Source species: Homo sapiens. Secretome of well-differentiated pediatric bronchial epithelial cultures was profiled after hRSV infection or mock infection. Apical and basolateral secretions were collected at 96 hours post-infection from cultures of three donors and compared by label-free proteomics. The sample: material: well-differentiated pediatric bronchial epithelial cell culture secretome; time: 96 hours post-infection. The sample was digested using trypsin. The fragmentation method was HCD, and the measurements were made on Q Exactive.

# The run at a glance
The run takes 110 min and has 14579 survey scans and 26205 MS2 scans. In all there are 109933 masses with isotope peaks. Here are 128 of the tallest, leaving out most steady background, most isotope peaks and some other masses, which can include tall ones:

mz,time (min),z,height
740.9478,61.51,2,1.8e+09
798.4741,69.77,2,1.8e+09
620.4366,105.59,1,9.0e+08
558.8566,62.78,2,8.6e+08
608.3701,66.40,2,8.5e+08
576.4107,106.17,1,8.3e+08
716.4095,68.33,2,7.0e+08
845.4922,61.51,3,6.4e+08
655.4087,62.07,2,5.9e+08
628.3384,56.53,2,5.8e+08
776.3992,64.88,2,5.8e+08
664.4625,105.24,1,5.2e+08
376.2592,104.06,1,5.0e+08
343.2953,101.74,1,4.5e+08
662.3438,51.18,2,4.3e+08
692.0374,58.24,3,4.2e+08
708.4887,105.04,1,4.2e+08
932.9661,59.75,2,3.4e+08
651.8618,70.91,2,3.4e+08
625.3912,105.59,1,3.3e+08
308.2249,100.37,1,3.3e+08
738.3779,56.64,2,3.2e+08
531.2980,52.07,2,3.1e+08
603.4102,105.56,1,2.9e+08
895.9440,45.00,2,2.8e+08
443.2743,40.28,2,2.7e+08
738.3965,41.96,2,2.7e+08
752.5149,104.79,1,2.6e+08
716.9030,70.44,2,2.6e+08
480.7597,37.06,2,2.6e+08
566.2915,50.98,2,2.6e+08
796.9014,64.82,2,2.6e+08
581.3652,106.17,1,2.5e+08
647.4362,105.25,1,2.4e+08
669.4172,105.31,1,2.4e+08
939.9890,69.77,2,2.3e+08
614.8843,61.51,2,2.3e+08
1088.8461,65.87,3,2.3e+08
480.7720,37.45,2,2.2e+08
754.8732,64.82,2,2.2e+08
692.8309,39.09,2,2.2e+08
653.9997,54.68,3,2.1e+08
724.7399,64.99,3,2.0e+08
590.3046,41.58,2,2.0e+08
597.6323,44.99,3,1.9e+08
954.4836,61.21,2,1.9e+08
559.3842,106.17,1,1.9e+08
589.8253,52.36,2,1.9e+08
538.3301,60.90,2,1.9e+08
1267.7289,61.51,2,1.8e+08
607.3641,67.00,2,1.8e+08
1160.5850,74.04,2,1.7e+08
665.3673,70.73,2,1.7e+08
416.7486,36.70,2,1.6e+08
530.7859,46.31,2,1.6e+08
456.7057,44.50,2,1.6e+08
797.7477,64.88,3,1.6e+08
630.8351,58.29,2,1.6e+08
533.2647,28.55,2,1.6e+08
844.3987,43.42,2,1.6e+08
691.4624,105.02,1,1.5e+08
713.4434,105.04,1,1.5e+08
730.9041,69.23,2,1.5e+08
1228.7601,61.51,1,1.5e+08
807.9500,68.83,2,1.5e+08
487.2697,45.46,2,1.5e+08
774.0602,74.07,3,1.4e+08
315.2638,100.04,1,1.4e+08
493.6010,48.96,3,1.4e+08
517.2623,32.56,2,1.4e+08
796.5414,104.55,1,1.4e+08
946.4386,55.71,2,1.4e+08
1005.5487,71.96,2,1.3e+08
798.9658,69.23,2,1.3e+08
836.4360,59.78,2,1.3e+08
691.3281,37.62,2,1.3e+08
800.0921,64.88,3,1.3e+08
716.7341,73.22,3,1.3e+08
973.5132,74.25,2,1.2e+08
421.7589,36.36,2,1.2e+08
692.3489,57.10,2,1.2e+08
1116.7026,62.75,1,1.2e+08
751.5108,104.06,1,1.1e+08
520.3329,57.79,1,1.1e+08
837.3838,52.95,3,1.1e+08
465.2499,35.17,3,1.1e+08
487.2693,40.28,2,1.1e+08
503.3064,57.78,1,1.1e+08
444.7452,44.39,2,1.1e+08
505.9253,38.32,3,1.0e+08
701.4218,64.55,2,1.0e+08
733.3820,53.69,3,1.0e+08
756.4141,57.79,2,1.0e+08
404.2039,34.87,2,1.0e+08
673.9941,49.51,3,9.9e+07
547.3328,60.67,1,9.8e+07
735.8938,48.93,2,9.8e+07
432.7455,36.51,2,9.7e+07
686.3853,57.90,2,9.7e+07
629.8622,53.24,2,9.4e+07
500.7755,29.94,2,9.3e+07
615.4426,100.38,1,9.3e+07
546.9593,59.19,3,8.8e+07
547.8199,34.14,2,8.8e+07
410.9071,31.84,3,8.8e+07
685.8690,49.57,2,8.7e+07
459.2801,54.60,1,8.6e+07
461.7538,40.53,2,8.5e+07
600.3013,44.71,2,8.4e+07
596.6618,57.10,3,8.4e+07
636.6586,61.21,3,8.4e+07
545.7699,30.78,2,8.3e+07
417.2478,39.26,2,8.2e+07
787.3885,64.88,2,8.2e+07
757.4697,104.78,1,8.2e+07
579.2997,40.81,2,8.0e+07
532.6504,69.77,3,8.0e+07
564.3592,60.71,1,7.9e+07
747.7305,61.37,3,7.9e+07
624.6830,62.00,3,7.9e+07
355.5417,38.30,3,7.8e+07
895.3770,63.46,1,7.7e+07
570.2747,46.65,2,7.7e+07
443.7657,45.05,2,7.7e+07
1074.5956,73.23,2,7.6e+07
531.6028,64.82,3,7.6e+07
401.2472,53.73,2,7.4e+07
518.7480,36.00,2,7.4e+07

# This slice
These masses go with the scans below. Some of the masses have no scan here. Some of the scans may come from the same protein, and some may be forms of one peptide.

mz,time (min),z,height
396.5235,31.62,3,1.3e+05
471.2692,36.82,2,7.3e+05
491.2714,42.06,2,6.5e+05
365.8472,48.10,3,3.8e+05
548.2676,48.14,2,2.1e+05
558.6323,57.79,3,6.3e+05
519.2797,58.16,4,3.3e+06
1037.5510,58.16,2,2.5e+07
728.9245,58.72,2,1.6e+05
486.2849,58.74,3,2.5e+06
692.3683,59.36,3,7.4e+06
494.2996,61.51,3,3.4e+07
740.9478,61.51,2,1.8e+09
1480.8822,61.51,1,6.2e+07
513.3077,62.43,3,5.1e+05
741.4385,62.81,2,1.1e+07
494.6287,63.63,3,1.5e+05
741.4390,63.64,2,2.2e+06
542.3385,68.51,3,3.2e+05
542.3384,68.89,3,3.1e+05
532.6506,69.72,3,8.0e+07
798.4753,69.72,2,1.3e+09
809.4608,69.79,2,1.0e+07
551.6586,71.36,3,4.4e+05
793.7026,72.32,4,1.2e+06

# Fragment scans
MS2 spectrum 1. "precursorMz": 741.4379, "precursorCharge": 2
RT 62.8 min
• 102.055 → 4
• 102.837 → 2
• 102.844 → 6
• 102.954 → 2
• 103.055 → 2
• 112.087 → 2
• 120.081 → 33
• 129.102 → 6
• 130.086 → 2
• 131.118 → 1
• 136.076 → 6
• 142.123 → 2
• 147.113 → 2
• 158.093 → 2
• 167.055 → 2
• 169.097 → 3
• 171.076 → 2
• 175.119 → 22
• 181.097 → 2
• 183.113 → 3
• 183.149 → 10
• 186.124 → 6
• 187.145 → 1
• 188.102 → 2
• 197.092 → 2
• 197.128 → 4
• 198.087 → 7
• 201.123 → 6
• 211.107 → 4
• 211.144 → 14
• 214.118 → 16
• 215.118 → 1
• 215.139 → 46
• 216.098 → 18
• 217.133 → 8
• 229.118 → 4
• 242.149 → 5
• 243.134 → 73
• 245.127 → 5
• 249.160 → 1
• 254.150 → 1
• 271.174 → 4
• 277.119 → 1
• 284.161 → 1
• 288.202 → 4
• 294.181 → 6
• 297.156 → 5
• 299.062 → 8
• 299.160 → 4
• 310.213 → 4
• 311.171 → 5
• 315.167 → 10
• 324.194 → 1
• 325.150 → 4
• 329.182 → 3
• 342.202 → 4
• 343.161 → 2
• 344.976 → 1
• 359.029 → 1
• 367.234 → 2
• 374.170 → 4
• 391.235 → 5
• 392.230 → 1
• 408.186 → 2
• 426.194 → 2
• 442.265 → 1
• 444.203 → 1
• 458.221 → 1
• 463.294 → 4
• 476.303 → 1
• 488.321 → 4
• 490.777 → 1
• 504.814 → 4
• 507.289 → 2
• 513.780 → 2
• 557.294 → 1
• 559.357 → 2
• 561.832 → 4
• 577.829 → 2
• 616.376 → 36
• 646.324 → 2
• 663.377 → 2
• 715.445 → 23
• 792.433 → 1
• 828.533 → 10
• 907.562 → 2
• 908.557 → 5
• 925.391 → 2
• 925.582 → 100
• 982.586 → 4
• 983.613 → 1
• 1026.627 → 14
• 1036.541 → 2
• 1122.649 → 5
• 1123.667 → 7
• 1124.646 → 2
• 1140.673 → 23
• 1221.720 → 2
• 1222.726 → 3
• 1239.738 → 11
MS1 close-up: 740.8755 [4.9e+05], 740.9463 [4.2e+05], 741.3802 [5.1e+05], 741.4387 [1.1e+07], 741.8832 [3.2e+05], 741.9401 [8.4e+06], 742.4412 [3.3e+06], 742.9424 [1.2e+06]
Explained peaks: y_1 (175.119) | y_2 (288.202) | y_4 (488.321) | y_5 (559.357) | y_6 (616.376) | y_7 (715.445) | y_8 (828.533) | y_9 (925.582) | y_9^2+ (463.294) | y_10 (1026.627) | y_11 (1140.673) | y_12 (1239.738) | b_2 (243.134) | b_3 (342.202) | b_5 (557.294) | y_1-NH3 (158.093) | y_2-NH3 (271.174) | y_9-NH3 (908.557) | y_10-H2O^2+ (504.814) | y_11-H2O^2+ (561.832) | y_12-H2O (1221.720) | y_12-NH3 (1222.726) | b_3-H2O (324.194) | a_2 (215.139) | int SL-H2O (183.113) | int PL-CO (183.149) | int VN-CO (186.124) | int NT-CO (188.102) | int NT-H2O (198.087) | int SL (201.123) | int PL (211.144) | int VN (214.118) | int NT (216.098) | int Q(+0.98)V (229.118) | int VNT-H2O (297.156) | int PLV (310.213) | int VNT (315.167) | int GASL (329.182) | int Q(+0.98)VN (343.161) | int PLVG (367.234) | imm R-NH3 (112.087)
Sequences that fit:
#1 LQ(+0.98)VNTPLVGASLLR: near certain

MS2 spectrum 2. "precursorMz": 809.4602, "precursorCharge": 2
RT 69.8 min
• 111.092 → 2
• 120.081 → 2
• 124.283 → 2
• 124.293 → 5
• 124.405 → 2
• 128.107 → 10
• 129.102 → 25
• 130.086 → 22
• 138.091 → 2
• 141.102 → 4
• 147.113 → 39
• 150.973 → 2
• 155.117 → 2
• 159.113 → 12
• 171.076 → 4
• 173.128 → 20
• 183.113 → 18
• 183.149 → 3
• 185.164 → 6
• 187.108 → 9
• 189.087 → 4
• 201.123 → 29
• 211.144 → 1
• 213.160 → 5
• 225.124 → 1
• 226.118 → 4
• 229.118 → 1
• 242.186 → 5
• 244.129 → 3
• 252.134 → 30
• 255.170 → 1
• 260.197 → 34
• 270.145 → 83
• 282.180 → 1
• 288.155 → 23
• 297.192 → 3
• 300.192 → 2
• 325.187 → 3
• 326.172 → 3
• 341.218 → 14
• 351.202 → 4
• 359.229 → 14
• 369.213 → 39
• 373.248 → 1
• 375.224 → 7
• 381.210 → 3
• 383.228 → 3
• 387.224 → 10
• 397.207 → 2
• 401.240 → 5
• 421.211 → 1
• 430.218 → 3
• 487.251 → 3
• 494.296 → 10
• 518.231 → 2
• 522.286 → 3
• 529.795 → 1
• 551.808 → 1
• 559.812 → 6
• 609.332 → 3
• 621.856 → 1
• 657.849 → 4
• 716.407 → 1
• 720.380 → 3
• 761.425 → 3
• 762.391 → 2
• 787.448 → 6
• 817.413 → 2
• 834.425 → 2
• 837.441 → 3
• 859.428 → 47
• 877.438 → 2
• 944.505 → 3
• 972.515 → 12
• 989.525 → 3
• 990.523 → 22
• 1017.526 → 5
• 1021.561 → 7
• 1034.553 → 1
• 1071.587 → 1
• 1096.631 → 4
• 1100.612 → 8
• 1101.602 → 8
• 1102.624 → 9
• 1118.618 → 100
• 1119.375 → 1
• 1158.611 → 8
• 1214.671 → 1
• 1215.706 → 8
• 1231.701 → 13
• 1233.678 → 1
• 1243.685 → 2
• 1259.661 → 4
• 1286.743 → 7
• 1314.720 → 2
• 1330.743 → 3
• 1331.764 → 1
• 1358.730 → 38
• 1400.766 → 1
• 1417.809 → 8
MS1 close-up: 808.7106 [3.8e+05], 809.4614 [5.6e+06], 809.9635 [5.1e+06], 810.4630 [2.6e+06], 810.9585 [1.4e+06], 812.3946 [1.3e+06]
Explained peaks: -
Sequences that fit: no peptide assigned

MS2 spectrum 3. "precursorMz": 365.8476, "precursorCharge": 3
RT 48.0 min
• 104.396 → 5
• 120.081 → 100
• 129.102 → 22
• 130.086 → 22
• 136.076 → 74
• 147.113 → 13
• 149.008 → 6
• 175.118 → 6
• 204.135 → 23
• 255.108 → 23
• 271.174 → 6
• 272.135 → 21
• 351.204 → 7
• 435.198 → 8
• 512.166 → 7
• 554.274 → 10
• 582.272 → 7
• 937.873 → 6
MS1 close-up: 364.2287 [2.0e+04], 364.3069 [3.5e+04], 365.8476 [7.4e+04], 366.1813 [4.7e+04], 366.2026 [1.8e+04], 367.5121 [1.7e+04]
Explained peaks: y_1 (147.113) | y_2 (204.135) | y_3 (351.204) | b_2 (272.135) | b_3 (435.198) | b_4 (582.272) | y_1-H2O (129.102) | y_1-NH3 (130.086) | b_2-NH3 (255.108) | a_4 (554.274) | imm F (120.081) | imm Y (136.076)
Sequences that fit:
#1 DRYFYFGK: near certain

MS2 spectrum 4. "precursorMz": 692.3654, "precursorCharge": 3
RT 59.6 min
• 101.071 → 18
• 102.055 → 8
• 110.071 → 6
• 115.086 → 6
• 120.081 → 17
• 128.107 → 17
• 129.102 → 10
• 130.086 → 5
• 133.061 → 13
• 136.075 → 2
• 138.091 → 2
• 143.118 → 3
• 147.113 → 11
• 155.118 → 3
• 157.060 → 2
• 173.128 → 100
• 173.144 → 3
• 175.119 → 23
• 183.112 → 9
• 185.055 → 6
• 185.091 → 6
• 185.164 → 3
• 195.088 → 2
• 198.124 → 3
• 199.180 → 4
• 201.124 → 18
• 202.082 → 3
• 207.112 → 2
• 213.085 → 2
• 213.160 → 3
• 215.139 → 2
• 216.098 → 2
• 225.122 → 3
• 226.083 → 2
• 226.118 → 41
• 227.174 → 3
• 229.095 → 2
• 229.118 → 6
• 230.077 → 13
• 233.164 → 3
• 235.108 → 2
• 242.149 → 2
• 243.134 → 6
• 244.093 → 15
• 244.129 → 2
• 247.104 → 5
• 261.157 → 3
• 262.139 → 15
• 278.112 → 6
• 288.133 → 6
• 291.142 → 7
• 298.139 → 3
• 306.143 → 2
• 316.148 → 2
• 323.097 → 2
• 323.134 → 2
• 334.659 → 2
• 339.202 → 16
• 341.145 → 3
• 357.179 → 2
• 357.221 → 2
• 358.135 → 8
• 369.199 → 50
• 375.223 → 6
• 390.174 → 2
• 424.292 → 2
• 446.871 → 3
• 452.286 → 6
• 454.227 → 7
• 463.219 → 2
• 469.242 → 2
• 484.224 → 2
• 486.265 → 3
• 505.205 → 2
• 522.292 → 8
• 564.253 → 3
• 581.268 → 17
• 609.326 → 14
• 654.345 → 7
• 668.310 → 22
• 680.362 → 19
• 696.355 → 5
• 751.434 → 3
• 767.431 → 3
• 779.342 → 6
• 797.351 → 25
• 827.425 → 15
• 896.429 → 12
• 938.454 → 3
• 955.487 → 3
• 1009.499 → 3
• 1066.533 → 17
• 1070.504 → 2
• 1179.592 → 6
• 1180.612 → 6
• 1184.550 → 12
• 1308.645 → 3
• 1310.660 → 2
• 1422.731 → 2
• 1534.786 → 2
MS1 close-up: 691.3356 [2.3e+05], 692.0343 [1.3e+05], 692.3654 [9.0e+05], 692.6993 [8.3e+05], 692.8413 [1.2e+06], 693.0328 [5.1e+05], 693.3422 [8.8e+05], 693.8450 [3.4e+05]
Explained peaks: y_1 (175.119) | y_3 (369.199) | y_4 (484.224) | y_5 (581.268) | y_5^2+ (291.142) | y_6 (668.310) | y_6^2+ (334.659) | y_7 (797.351) | y_8 (896.429) | y_9 (1009.499) | y_10 (1066.533) | y_11 (1179.592) | y_12 (1308.645) | b_2 (201.124) | b_3 (316.148) | b_6 (654.345) | b_7 (767.431) | y_5-NH3 (564.253) | y_7-H2O (779.342) | y_7-H2O^2+ (390.174) | b_2-H2O (183.112) | b_3-H2O (298.139) | a_2 (173.128) | int SP (185.091) | int LV-CO (185.164) | int GH (195.088) | int PQ-CO (198.124) | int LL-CO (199.180) | int DP (213.085) | int LV (213.160) | int LE-CO (215.139) | int LE-H2O (225.122) | int PQ (226.118) | int LL (227.174) | int VQ(+0.98) (229.118) | int QL (242.149) | int LE (243.134) | int PQL (339.202) | int DPQ (341.145) | int PQLL (452.286) | int DPQL (454.227) | imm Q (101.071) | imm E (102.055) | imm H (110.071)
Sequences that fit:
#1 VTDPQLLELGLVQ(+0.98)SPDGHR: near certain

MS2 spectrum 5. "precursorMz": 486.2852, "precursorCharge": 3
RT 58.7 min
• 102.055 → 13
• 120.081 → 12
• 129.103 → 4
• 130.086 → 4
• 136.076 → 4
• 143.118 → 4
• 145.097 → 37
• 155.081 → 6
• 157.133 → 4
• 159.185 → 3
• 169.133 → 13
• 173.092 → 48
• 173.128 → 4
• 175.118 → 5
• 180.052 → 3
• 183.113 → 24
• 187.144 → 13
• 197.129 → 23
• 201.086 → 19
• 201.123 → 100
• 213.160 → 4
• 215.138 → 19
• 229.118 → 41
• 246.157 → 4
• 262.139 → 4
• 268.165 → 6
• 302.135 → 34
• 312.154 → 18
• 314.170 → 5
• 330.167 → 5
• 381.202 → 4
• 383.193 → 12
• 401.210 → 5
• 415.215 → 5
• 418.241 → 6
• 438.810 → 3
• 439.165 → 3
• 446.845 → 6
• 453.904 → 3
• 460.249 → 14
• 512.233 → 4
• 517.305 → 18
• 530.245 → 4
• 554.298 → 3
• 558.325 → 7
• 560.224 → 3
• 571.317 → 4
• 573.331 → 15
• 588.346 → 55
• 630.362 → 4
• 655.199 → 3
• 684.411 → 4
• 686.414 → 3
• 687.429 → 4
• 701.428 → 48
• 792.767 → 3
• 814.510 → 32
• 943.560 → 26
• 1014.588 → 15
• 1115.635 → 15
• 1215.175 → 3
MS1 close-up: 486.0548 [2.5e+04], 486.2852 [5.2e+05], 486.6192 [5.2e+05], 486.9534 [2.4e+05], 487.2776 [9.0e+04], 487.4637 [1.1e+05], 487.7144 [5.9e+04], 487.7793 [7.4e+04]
Explained peaks: y_2 (262.139) | y_3 (418.241) | y_4 (517.305) | y_5 (588.346) | y_6 (701.428) | y_7 (814.510) | y_8 (943.560) | y_9 (1014.588) | y_10 (1115.635) | y_10^2+ (558.325) | b_2 (229.118) | y_1-H2O (129.103) | y_1-NH3 (130.086) | y_3-NH3 (401.210) | y_5-NH3 (571.317) | y_6-NH3 (684.411) | a_2 (201.123) | int TA-CO (145.097) | int TA-H2O (155.081) | int TA (173.092) | int IT-CO (187.144) | int IT-H2O (197.129) | int AE (201.086) | int IT (215.138) | int TAE (302.135) | int DIT-H2O (312.154) | int AEI (314.170) | int DIT (330.167) | int ITAE (415.215) | imm E (102.055)
Sequences that fit:
#1 LDITAEILAVRDK: near certain

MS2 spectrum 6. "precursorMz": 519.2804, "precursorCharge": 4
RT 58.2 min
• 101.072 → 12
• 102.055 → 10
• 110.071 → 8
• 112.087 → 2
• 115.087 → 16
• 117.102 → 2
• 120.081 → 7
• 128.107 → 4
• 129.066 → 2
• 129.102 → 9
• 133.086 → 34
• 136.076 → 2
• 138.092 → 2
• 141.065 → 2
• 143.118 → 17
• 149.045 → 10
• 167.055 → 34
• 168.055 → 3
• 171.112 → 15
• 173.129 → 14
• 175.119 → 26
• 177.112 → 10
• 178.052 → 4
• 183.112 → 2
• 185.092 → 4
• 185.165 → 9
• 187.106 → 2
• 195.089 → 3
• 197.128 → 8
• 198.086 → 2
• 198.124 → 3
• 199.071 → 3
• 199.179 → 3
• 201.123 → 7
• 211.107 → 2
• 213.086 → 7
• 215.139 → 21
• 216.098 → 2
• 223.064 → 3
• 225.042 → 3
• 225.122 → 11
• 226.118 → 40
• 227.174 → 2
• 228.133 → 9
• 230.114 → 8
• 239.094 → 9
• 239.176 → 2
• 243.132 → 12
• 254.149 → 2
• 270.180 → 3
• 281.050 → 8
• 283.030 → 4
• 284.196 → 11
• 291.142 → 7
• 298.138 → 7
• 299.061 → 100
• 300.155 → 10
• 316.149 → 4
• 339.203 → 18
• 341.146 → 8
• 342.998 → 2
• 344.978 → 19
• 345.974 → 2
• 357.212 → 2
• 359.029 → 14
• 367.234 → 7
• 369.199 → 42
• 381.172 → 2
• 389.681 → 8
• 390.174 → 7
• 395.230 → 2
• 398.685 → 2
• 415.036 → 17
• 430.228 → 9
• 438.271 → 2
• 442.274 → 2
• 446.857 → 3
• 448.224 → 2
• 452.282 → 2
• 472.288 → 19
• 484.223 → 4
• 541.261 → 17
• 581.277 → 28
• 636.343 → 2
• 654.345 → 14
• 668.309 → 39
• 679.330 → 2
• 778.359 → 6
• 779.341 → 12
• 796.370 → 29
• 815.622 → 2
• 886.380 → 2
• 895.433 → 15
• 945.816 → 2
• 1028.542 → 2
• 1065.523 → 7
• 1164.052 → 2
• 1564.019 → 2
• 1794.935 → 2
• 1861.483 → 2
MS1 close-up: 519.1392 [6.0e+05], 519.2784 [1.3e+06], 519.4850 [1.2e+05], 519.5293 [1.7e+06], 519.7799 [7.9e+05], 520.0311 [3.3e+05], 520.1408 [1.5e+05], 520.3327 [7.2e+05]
Compared with scan 4, this peptide measures about 0.98 Da lighter. The peaks in common include that scan's b_3, b_6, y_1, y_3, y_4, y_5, y_5^2+ and y_6. Moved by the same mass: that scan's y_7 to 796.370, y_8 to 895.433.
Explained peaks: y_1 (175.119) | y_3 (369.199) | y_4 (484.223) | y_5 (581.277) | y_5^2+ (291.142) | y_6 (668.309) | y_7 (796.370) | y_7^2+ (398.685) | y_8 (895.433) | y_8^2+ (448.224) | y_10 (1065.523) | b_2 (201.123) | b_3 (316.149) | b_5 (541.261) | b_6 (654.345) | y_7-H2O (778.359) | y_7-NH3 (779.341) | y_7-H2O^2+ (389.681) | y_7-NH3^2+ (390.174) | b_2-H2O (183.112) | b_3-H2O (298.138) | b_6-H2O (636.343) | a_2 (173.129) | int GLV (270.180) | int LGL (284.196) | int ELG (300.155) | int PQL (339.203) | int DPQ (341.146) | int PQLL (452.282) | imm Q (101.072) | imm E (102.055) | imm H (110.071) | imm R-NH3 (112.087)
Sequences that fit:
#1 VTDPQLLELGLVQSPDGHR: near certain

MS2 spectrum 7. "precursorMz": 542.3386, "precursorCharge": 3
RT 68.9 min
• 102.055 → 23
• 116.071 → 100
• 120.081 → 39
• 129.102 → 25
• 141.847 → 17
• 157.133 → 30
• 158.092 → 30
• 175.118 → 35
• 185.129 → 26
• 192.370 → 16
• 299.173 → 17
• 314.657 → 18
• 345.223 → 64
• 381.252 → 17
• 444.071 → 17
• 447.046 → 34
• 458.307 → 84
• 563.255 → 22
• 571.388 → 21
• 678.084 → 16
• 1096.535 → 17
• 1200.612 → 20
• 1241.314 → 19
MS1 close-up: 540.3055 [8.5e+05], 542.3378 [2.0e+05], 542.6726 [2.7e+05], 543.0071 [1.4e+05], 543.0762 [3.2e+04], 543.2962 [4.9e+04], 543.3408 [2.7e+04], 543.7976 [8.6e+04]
Explained peaks: y_1 (175.118) | y_3 (345.223) | y_4 (458.307) | y_5 (571.388) | b_2 (185.129) | y_1-NH3 (158.092) | a_2 (157.133) | imm E (102.055)
Sequences that fit:
#1 LAVKLDITAEILAVR: very likely

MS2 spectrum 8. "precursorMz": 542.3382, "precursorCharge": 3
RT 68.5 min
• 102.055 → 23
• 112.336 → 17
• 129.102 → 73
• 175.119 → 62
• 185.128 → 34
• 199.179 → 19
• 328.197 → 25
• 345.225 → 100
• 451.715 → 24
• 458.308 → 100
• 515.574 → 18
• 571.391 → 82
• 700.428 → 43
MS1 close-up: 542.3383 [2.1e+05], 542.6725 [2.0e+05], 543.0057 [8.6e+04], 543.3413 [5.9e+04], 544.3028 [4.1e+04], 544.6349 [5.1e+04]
Same precursor as scan 7 and at about the same time. The peaks in common include scan 7's b_2, y_1, y_3, y_4 and y_5.
Explained peaks: y_1 (175.119) | y_3 (345.225) | y_4 (458.308) | y_5 (571.391) | y_6 (700.428) | b_2 (185.128) | y_3-NH3 (328.197) | imm E (102.055)
Sequences that fit:
#1 LAVKLDITAEILAVR: very likely

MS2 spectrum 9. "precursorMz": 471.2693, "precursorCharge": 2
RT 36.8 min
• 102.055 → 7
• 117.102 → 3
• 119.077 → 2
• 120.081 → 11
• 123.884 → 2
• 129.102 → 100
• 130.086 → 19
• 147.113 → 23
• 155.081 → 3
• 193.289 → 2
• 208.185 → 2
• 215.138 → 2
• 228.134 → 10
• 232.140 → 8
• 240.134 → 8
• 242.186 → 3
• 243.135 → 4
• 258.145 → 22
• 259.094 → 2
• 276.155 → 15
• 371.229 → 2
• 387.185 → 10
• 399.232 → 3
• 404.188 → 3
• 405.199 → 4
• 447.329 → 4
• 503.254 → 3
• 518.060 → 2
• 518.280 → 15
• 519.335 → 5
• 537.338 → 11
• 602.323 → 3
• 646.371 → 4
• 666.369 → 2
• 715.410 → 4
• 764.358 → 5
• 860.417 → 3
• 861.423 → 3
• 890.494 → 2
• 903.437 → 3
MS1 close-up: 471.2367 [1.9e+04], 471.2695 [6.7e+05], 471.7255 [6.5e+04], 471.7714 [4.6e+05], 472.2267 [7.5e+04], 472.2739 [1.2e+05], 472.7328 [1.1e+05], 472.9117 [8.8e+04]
Explained peaks: y_1 (147.113) | y_2 (276.155) | y_4 (518.280) | b_2 (240.134) | y_1-H2O (129.102) | y_1-NH3 (130.086) | y_2-H2O (258.145) | y_3-H2O (371.229) | imm E (102.055)
Sequences that fit:
#1 (-17.03)-QKLAELEK: toss-up
#2 (-17.03)-QKLALEEK: toss-up
Likely co-fragmented peptide: VQLVVGDGR, 2+, precursor 471.77. Ions: b_2 (228.134) | y_2 (232.140) | y_4 (404.188) | y_5 (503.254) | y_6 (602.323) | y_7 (715.410)

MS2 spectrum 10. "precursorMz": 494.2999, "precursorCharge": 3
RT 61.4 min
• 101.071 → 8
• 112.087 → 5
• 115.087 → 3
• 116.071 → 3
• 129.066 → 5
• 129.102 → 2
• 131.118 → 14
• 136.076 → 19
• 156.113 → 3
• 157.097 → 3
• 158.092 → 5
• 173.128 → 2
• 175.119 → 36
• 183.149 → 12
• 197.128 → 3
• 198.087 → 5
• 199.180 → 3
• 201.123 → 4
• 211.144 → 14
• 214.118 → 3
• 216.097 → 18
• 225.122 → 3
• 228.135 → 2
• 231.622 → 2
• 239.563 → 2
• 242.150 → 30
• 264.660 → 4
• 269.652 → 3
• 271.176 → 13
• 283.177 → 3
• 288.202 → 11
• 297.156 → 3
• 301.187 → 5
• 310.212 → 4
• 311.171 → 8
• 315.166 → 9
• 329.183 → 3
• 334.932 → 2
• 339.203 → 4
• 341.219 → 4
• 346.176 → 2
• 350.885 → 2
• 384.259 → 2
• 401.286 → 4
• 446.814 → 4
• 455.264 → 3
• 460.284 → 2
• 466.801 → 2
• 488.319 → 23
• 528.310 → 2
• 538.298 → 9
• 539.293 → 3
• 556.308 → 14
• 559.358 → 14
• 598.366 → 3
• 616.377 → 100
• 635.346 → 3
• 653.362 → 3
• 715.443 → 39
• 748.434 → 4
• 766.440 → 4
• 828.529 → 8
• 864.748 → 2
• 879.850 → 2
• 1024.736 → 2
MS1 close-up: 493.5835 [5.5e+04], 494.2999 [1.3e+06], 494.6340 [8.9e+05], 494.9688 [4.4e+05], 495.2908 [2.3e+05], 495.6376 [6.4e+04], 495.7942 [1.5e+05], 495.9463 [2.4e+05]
Relative to scan 1, this peptide measures about 0.98 Da lighter. The peaks in common include that scan's y_1, y_2, y_4, y_5, y_6, y_7 and y_8. Shifted by that mass: scan 1's b_2 to 242.150, b_3 to 341.219, b_5 to 556.308.
Explained peaks: y_1 (175.119) | y_2 (288.202) | y_3 (401.286) | y_4 (488.319) | y_5 (559.358) | y_6 (616.377) | y_7 (715.443) | y_8 (828.529) | b_2 (242.150) | b_3 (341.219) | b_4 (455.264) | b_5 (556.308) | b_6 (653.362) | b_7 (766.440) | y_1-NH3 (158.092) | y_2-NH3 (271.176) | y_3-NH3 (384.259) | y_6-H2O (598.366) | b_2-NH3 (225.122) | b_5-H2O (538.298) | b_6-H2O (635.346) | b_7-H2O (748.434) | a_5 (528.310) | int GA (129.066) | int VG-CO (129.102) | int VG (157.097) | int SL-CO (173.128) | int PL-CO (183.149) | int NT-H2O (198.087) | int SL (201.123) | int PL (211.144) | int VN (214.118) | int NT (216.097) | int QV (228.135) | int VNT-H2O (297.156) | int PLV (310.212) | int VNT (315.166) | int GASL (329.183) | imm Q (101.071) | imm R-NH3 (112.087)
Sequences that fit:
#1 LQVNTPLVGASLLR: near certain

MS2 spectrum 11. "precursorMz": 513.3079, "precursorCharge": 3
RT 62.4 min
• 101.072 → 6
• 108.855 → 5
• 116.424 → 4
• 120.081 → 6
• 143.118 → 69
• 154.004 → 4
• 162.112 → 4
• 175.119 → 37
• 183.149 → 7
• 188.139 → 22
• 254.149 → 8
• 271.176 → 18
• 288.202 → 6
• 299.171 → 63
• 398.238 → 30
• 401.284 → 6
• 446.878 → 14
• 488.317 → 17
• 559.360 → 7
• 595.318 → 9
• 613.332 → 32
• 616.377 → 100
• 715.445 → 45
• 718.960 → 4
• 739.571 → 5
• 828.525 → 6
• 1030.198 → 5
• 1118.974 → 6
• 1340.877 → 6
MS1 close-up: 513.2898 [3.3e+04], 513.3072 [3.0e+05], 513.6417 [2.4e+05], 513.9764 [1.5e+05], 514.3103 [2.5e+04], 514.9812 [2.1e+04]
Relative to scan 10, the neutral mass is about 57.02 Da heavier. Shared peaks include that scan's y_1, y_2, y_3, y_4, y_5, y_6, y_7 and y_8. Moved by the same mass: that scan's b_2 to 299.171, b_3 to 398.238, b_5 to 613.332.
Explained peaks: y_1 (175.119) | y_2 (288.202) | y_3 (401.284) | y_4 (488.317) | y_5 (559.360) | y_6 (616.377) | y_7 (715.445) | y_8 (828.525) | b_2 (299.171) | b_3 (398.238) | b_5 (613.332) | b_5-H2O (595.318) | a_1 (143.118) | a_2 (271.176) | imm Q (101.072)
Sequences that fit:
#1 (+57.02)-LQVNTPLVGASLLR: likely

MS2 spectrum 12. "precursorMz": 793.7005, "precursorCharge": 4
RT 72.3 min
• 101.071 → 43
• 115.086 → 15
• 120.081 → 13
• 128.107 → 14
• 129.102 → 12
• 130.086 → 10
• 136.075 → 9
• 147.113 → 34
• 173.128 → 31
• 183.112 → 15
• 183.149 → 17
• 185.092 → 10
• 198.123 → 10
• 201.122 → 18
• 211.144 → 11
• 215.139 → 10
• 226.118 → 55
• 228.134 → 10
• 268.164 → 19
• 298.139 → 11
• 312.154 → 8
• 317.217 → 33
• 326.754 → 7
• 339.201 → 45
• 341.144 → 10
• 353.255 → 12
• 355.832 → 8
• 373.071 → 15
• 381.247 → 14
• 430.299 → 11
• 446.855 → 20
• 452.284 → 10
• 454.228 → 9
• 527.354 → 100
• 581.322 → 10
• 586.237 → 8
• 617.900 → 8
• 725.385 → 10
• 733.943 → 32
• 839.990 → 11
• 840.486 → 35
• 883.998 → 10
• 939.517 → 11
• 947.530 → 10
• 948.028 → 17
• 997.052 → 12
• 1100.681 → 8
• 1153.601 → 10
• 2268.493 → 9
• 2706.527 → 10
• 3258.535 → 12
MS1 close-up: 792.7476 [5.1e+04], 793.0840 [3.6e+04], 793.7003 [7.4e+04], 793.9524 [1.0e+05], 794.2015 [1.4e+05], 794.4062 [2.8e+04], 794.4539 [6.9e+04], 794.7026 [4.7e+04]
Relative to scan 6, the neutral mass is about 1097.68 Da heavier. Recurring here: scan 6's b_2. Moved by the same mass, divided by the ion's charge: scan 6's y_5^2+ to 839.990 (y_15^2+ here), y_7^2+ to 947.530 (y_17^2+ here), y_8^2+ to 997.052 (y_18^2+ here).
Explained peaks: y_1 (147.113) | y_3 (317.217) | y_4 (430.299) | y_5 (527.354) | y_13^2+ (733.943) | y_15^2+ (839.990) | y_17^2+ (947.530) | y_18^2+ (997.052) | b_2 (201.122) | y_1-H2O (129.102) | y_1-NH3 (130.086) | b_2-H2O (183.112) | b_3-H2O (298.139) | a_2 (173.128) | int PLG (268.164) | int PQL (339.201) | int DPQ (341.144) | int IPLG (381.247) | int PQLL (452.284) | int DPQL (454.228) | imm Q (101.071) | imm Y (136.075) | y_17^2+ iso1 (948.028)
Sequences that fit:
#1 VTDPQLLELGLVQSPDGHRLYVTIPLGIK: very likely

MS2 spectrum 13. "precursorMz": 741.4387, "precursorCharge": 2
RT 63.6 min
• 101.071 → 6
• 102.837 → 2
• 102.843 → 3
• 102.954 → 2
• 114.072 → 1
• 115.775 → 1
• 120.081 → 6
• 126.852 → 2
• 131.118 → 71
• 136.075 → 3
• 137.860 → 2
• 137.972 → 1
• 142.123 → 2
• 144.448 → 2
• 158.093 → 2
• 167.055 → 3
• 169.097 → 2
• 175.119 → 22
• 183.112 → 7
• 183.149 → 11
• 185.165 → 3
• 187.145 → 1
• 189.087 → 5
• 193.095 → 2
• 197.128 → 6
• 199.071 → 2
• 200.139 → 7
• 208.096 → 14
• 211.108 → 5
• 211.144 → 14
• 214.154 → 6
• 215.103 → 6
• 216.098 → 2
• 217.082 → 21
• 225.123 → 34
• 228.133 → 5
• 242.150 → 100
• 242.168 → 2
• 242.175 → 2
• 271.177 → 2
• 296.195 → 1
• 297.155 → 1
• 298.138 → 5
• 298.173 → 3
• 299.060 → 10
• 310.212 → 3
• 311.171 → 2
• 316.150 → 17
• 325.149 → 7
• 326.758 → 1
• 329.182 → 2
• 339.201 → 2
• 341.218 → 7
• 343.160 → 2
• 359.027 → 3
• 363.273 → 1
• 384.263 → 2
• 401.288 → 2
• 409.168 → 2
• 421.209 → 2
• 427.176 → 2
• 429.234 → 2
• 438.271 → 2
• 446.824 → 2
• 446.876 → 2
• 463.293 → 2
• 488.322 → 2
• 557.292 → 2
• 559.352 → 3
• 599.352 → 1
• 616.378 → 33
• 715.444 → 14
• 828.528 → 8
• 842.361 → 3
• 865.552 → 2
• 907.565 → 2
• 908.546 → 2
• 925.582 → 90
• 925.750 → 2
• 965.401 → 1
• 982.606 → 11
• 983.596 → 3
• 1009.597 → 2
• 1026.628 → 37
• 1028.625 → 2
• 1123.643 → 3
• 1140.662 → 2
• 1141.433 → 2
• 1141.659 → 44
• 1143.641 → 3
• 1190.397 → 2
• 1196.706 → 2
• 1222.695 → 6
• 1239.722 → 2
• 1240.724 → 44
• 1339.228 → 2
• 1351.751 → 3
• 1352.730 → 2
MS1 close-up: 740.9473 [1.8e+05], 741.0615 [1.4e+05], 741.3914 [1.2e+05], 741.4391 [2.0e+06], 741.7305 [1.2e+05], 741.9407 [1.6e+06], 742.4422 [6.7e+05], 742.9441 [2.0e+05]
The same precursor as scan 1. A modification may sit on another residue here, which would move the fragments between the two sites. The peaks in common include that scan's y_4, y_5, y_6, y_7, y_8, y_9, y_9^2+ and y_10.
Explained peaks: y_1 (175.119) | y_3 (401.288) | y_4 (488.322) | y_5 (559.352) | y_6 (616.378) | y_7 (715.444) | y_8 (828.528) | y_9 (925.582) | y_9^2+ (463.293) | y_10 (1026.628) | y_11 (1141.659) | y_12 (1240.724) | b_2 (242.150) | b_3 (341.218) | b_5 (557.292) | y_1-NH3 (158.093) | y_2-NH3 (271.177) | y_3-NH3 (384.263) | y_6-NH3 (599.352) | y_9-H2O (907.565) | y_10-NH3 (1009.597) | y_11-H2O (1123.643) | y_13-NH3 (1351.751) | b_2-NH3 (225.123) | a_2 (214.154) | int PL-CO (183.149) | int N(+0.98)T-CO (189.087) | int N(+0.98)T-H2O (199.071) | int QV-CO (200.139) | int PL (211.144) | int VN(+0.98) (215.103) | int GAS (216.098) | int N(+0.98)T (217.082) | int QV (228.133) | int VN(+0.98)T-H2O (298.138) | int PLV (310.212) | int VN(+0.98)T (316.150) | int GASL (329.182) | int QVN(+0.98) (343.160) | int PLVGA (438.271) | imm Q (101.071)
Sequences that fit:
#1 LQVN(+0.98)TPLVGASLLR: near certain

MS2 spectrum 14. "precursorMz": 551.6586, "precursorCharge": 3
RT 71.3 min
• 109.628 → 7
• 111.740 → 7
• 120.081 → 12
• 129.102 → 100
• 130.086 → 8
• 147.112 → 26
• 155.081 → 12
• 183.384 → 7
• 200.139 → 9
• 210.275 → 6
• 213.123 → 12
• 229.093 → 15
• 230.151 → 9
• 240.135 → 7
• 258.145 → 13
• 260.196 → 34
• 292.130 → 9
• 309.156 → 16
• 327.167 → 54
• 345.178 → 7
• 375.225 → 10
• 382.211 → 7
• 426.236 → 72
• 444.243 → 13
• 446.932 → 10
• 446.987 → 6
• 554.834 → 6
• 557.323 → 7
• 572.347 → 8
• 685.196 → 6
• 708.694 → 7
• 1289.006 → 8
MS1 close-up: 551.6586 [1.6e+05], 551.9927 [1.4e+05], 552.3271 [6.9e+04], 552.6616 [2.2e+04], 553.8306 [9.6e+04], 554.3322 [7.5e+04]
Explained peaks: y_1 (147.112) | y_2 (260.196) | y_3 (375.225) | b_2 (258.145) | b_3 (345.178) | b_4 (444.243) | b_5 (557.323) | y_1-NH3 (130.086) | b_2-H2O (240.135) | b_3-H2O (327.167) | b_4-H2O (426.236) | a_1 (129.102) | a_2 (230.151) | int PG (155.081) | int NN (229.093)
Sequences that fit:
#1 (+57.02)-VTSVIPGLNNIIDIK: likely

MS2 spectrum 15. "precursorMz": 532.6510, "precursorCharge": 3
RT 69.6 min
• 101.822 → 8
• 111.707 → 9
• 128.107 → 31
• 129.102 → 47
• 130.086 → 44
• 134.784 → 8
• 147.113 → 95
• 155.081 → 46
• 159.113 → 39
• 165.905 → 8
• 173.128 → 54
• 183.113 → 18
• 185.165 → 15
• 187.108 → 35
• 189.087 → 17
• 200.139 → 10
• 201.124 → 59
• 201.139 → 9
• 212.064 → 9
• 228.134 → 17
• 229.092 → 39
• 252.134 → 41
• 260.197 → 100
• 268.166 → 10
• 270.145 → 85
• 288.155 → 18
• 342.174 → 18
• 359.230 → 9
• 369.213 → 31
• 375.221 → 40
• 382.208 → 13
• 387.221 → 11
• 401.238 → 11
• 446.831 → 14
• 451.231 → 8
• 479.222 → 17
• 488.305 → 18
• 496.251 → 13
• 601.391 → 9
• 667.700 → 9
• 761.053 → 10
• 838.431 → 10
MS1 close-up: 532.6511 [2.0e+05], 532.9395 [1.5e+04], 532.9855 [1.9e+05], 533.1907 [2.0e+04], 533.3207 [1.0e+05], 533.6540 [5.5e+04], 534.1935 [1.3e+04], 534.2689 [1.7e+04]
Explained peaks: y_1 (147.113) | y_2 (260.197) | y_3 (375.221) | y_4 (488.305) | y_5 (601.391) | b_2 (201.124) | b_3 (288.155) | b_4 (387.221) | y_1-H2O (129.102) | y_1-NH3 (130.086) | b_2-H2O (183.113) | b_3-H2O (270.145) | b_4-H2O (369.213) | a_2 (173.128) | a_4 (359.230) | int PG (155.081) | int SV-CO (159.113) | int SV (187.108) | int TS (189.087) | int LN-CO (200.139) | int LN (228.134) | int NN (229.092) | int IPG (268.166) | int LNN (342.174) | int PGLN (382.208) | int TSVI (401.238) | int PGLNN (496.251)
Sequences that fit:
#1 VTSVIPGLNNIIDIK: near certain

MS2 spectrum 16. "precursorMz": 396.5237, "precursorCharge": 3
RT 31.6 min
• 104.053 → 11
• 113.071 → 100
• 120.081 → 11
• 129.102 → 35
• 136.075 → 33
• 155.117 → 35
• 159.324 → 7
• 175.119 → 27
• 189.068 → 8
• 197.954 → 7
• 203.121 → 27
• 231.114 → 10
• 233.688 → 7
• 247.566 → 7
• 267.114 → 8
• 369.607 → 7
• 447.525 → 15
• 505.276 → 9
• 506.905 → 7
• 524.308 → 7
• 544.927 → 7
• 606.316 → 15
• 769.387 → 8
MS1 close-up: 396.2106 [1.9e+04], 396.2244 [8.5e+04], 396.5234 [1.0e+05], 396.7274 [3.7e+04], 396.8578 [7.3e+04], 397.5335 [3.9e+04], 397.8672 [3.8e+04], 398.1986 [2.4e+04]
Explained peaks: y_1 (175.119) | y_4 (505.276) | y_5 (606.316) | y_6 (769.387) | b_2 (189.068) | imm M (104.053) | imm Y (136.075)
Sequences that fit:
#1 GMVMYTSKDR: near certain

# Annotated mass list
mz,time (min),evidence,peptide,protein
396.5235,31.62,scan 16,GMVMYTSKDR,ZG16B
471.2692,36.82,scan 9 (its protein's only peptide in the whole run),(-17.03)-QKLAELEK (uncertain),"CCDC150, if the peptide is right (rests on one peptide)"
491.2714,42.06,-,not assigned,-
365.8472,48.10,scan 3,DRYFYFGK,ZG16B
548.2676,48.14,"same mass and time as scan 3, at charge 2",DRYFYFGK,ZG16B
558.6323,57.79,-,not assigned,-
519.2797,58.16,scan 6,VTDPQLLELGLVQSPDGHR,BPIFA1
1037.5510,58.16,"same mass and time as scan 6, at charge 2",VTDPQLLELGLVQSPDGHR,BPIFA1
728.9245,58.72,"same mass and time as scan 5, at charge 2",LDITAEILAVRDK,BPIFA1
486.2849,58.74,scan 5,LDITAEILAVRDK,BPIFA1
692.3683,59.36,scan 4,VTDPQLLELGLVQ(+0.98)SPDGHR,BPIFA1
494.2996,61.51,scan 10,LQVNTPLVGASLLR,BPIFA1
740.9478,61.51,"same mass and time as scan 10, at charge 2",LQVNTPLVGASLLR,BPIFA1
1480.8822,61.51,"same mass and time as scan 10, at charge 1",LQVNTPLVGASLLR,BPIFA1
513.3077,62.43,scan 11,(+57.02)-LQVNTPLVGASLLR (uncertain),"BPIFA1, if the peptide is right"
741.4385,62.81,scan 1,LQ(+0.98)VNTPLVGASLLR,BPIFA1
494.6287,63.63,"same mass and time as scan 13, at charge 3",LQVN(+0.98)TPLVGASLLR,BPIFA1
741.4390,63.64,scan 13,LQVN(+0.98)TPLVGASLLR,BPIFA1
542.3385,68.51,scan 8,LAVKLDITAEILAVR,BPIFA1
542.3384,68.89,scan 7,LAVKLDITAEILAVR,BPIFA1
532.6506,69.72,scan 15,VTSVIPGLNNIIDIK,BPIFA1
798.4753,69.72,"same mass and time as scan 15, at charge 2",VTSVIPGLNNIIDIK,BPIFA1
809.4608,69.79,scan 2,not assigned,-
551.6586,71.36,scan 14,(+57.02)-VTSVIPGLNNIIDIK (uncertain),"BPIFA1, if the peptide is right"
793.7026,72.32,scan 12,VTDPQLLELGLVQSPDGHRLYVTIPLGIK,BPIFA1

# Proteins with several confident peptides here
- Scans 1, 4, 5, 6, 7, 8, 10, 12, 13 and 15: 6 peptides of BPI fold-containing family A member 1 (BPIFA1, Q9NP55). These scans cover residues 95-169 of its 256 residues. Scans 11 and 14 may belong here too.
- Scans 3 and 16: 2 peptides of Pancreatic adenocarcinoma up-regulated factor (ZG16B, Q96DA0). These scans cover residues 96-111 of its 172 residues.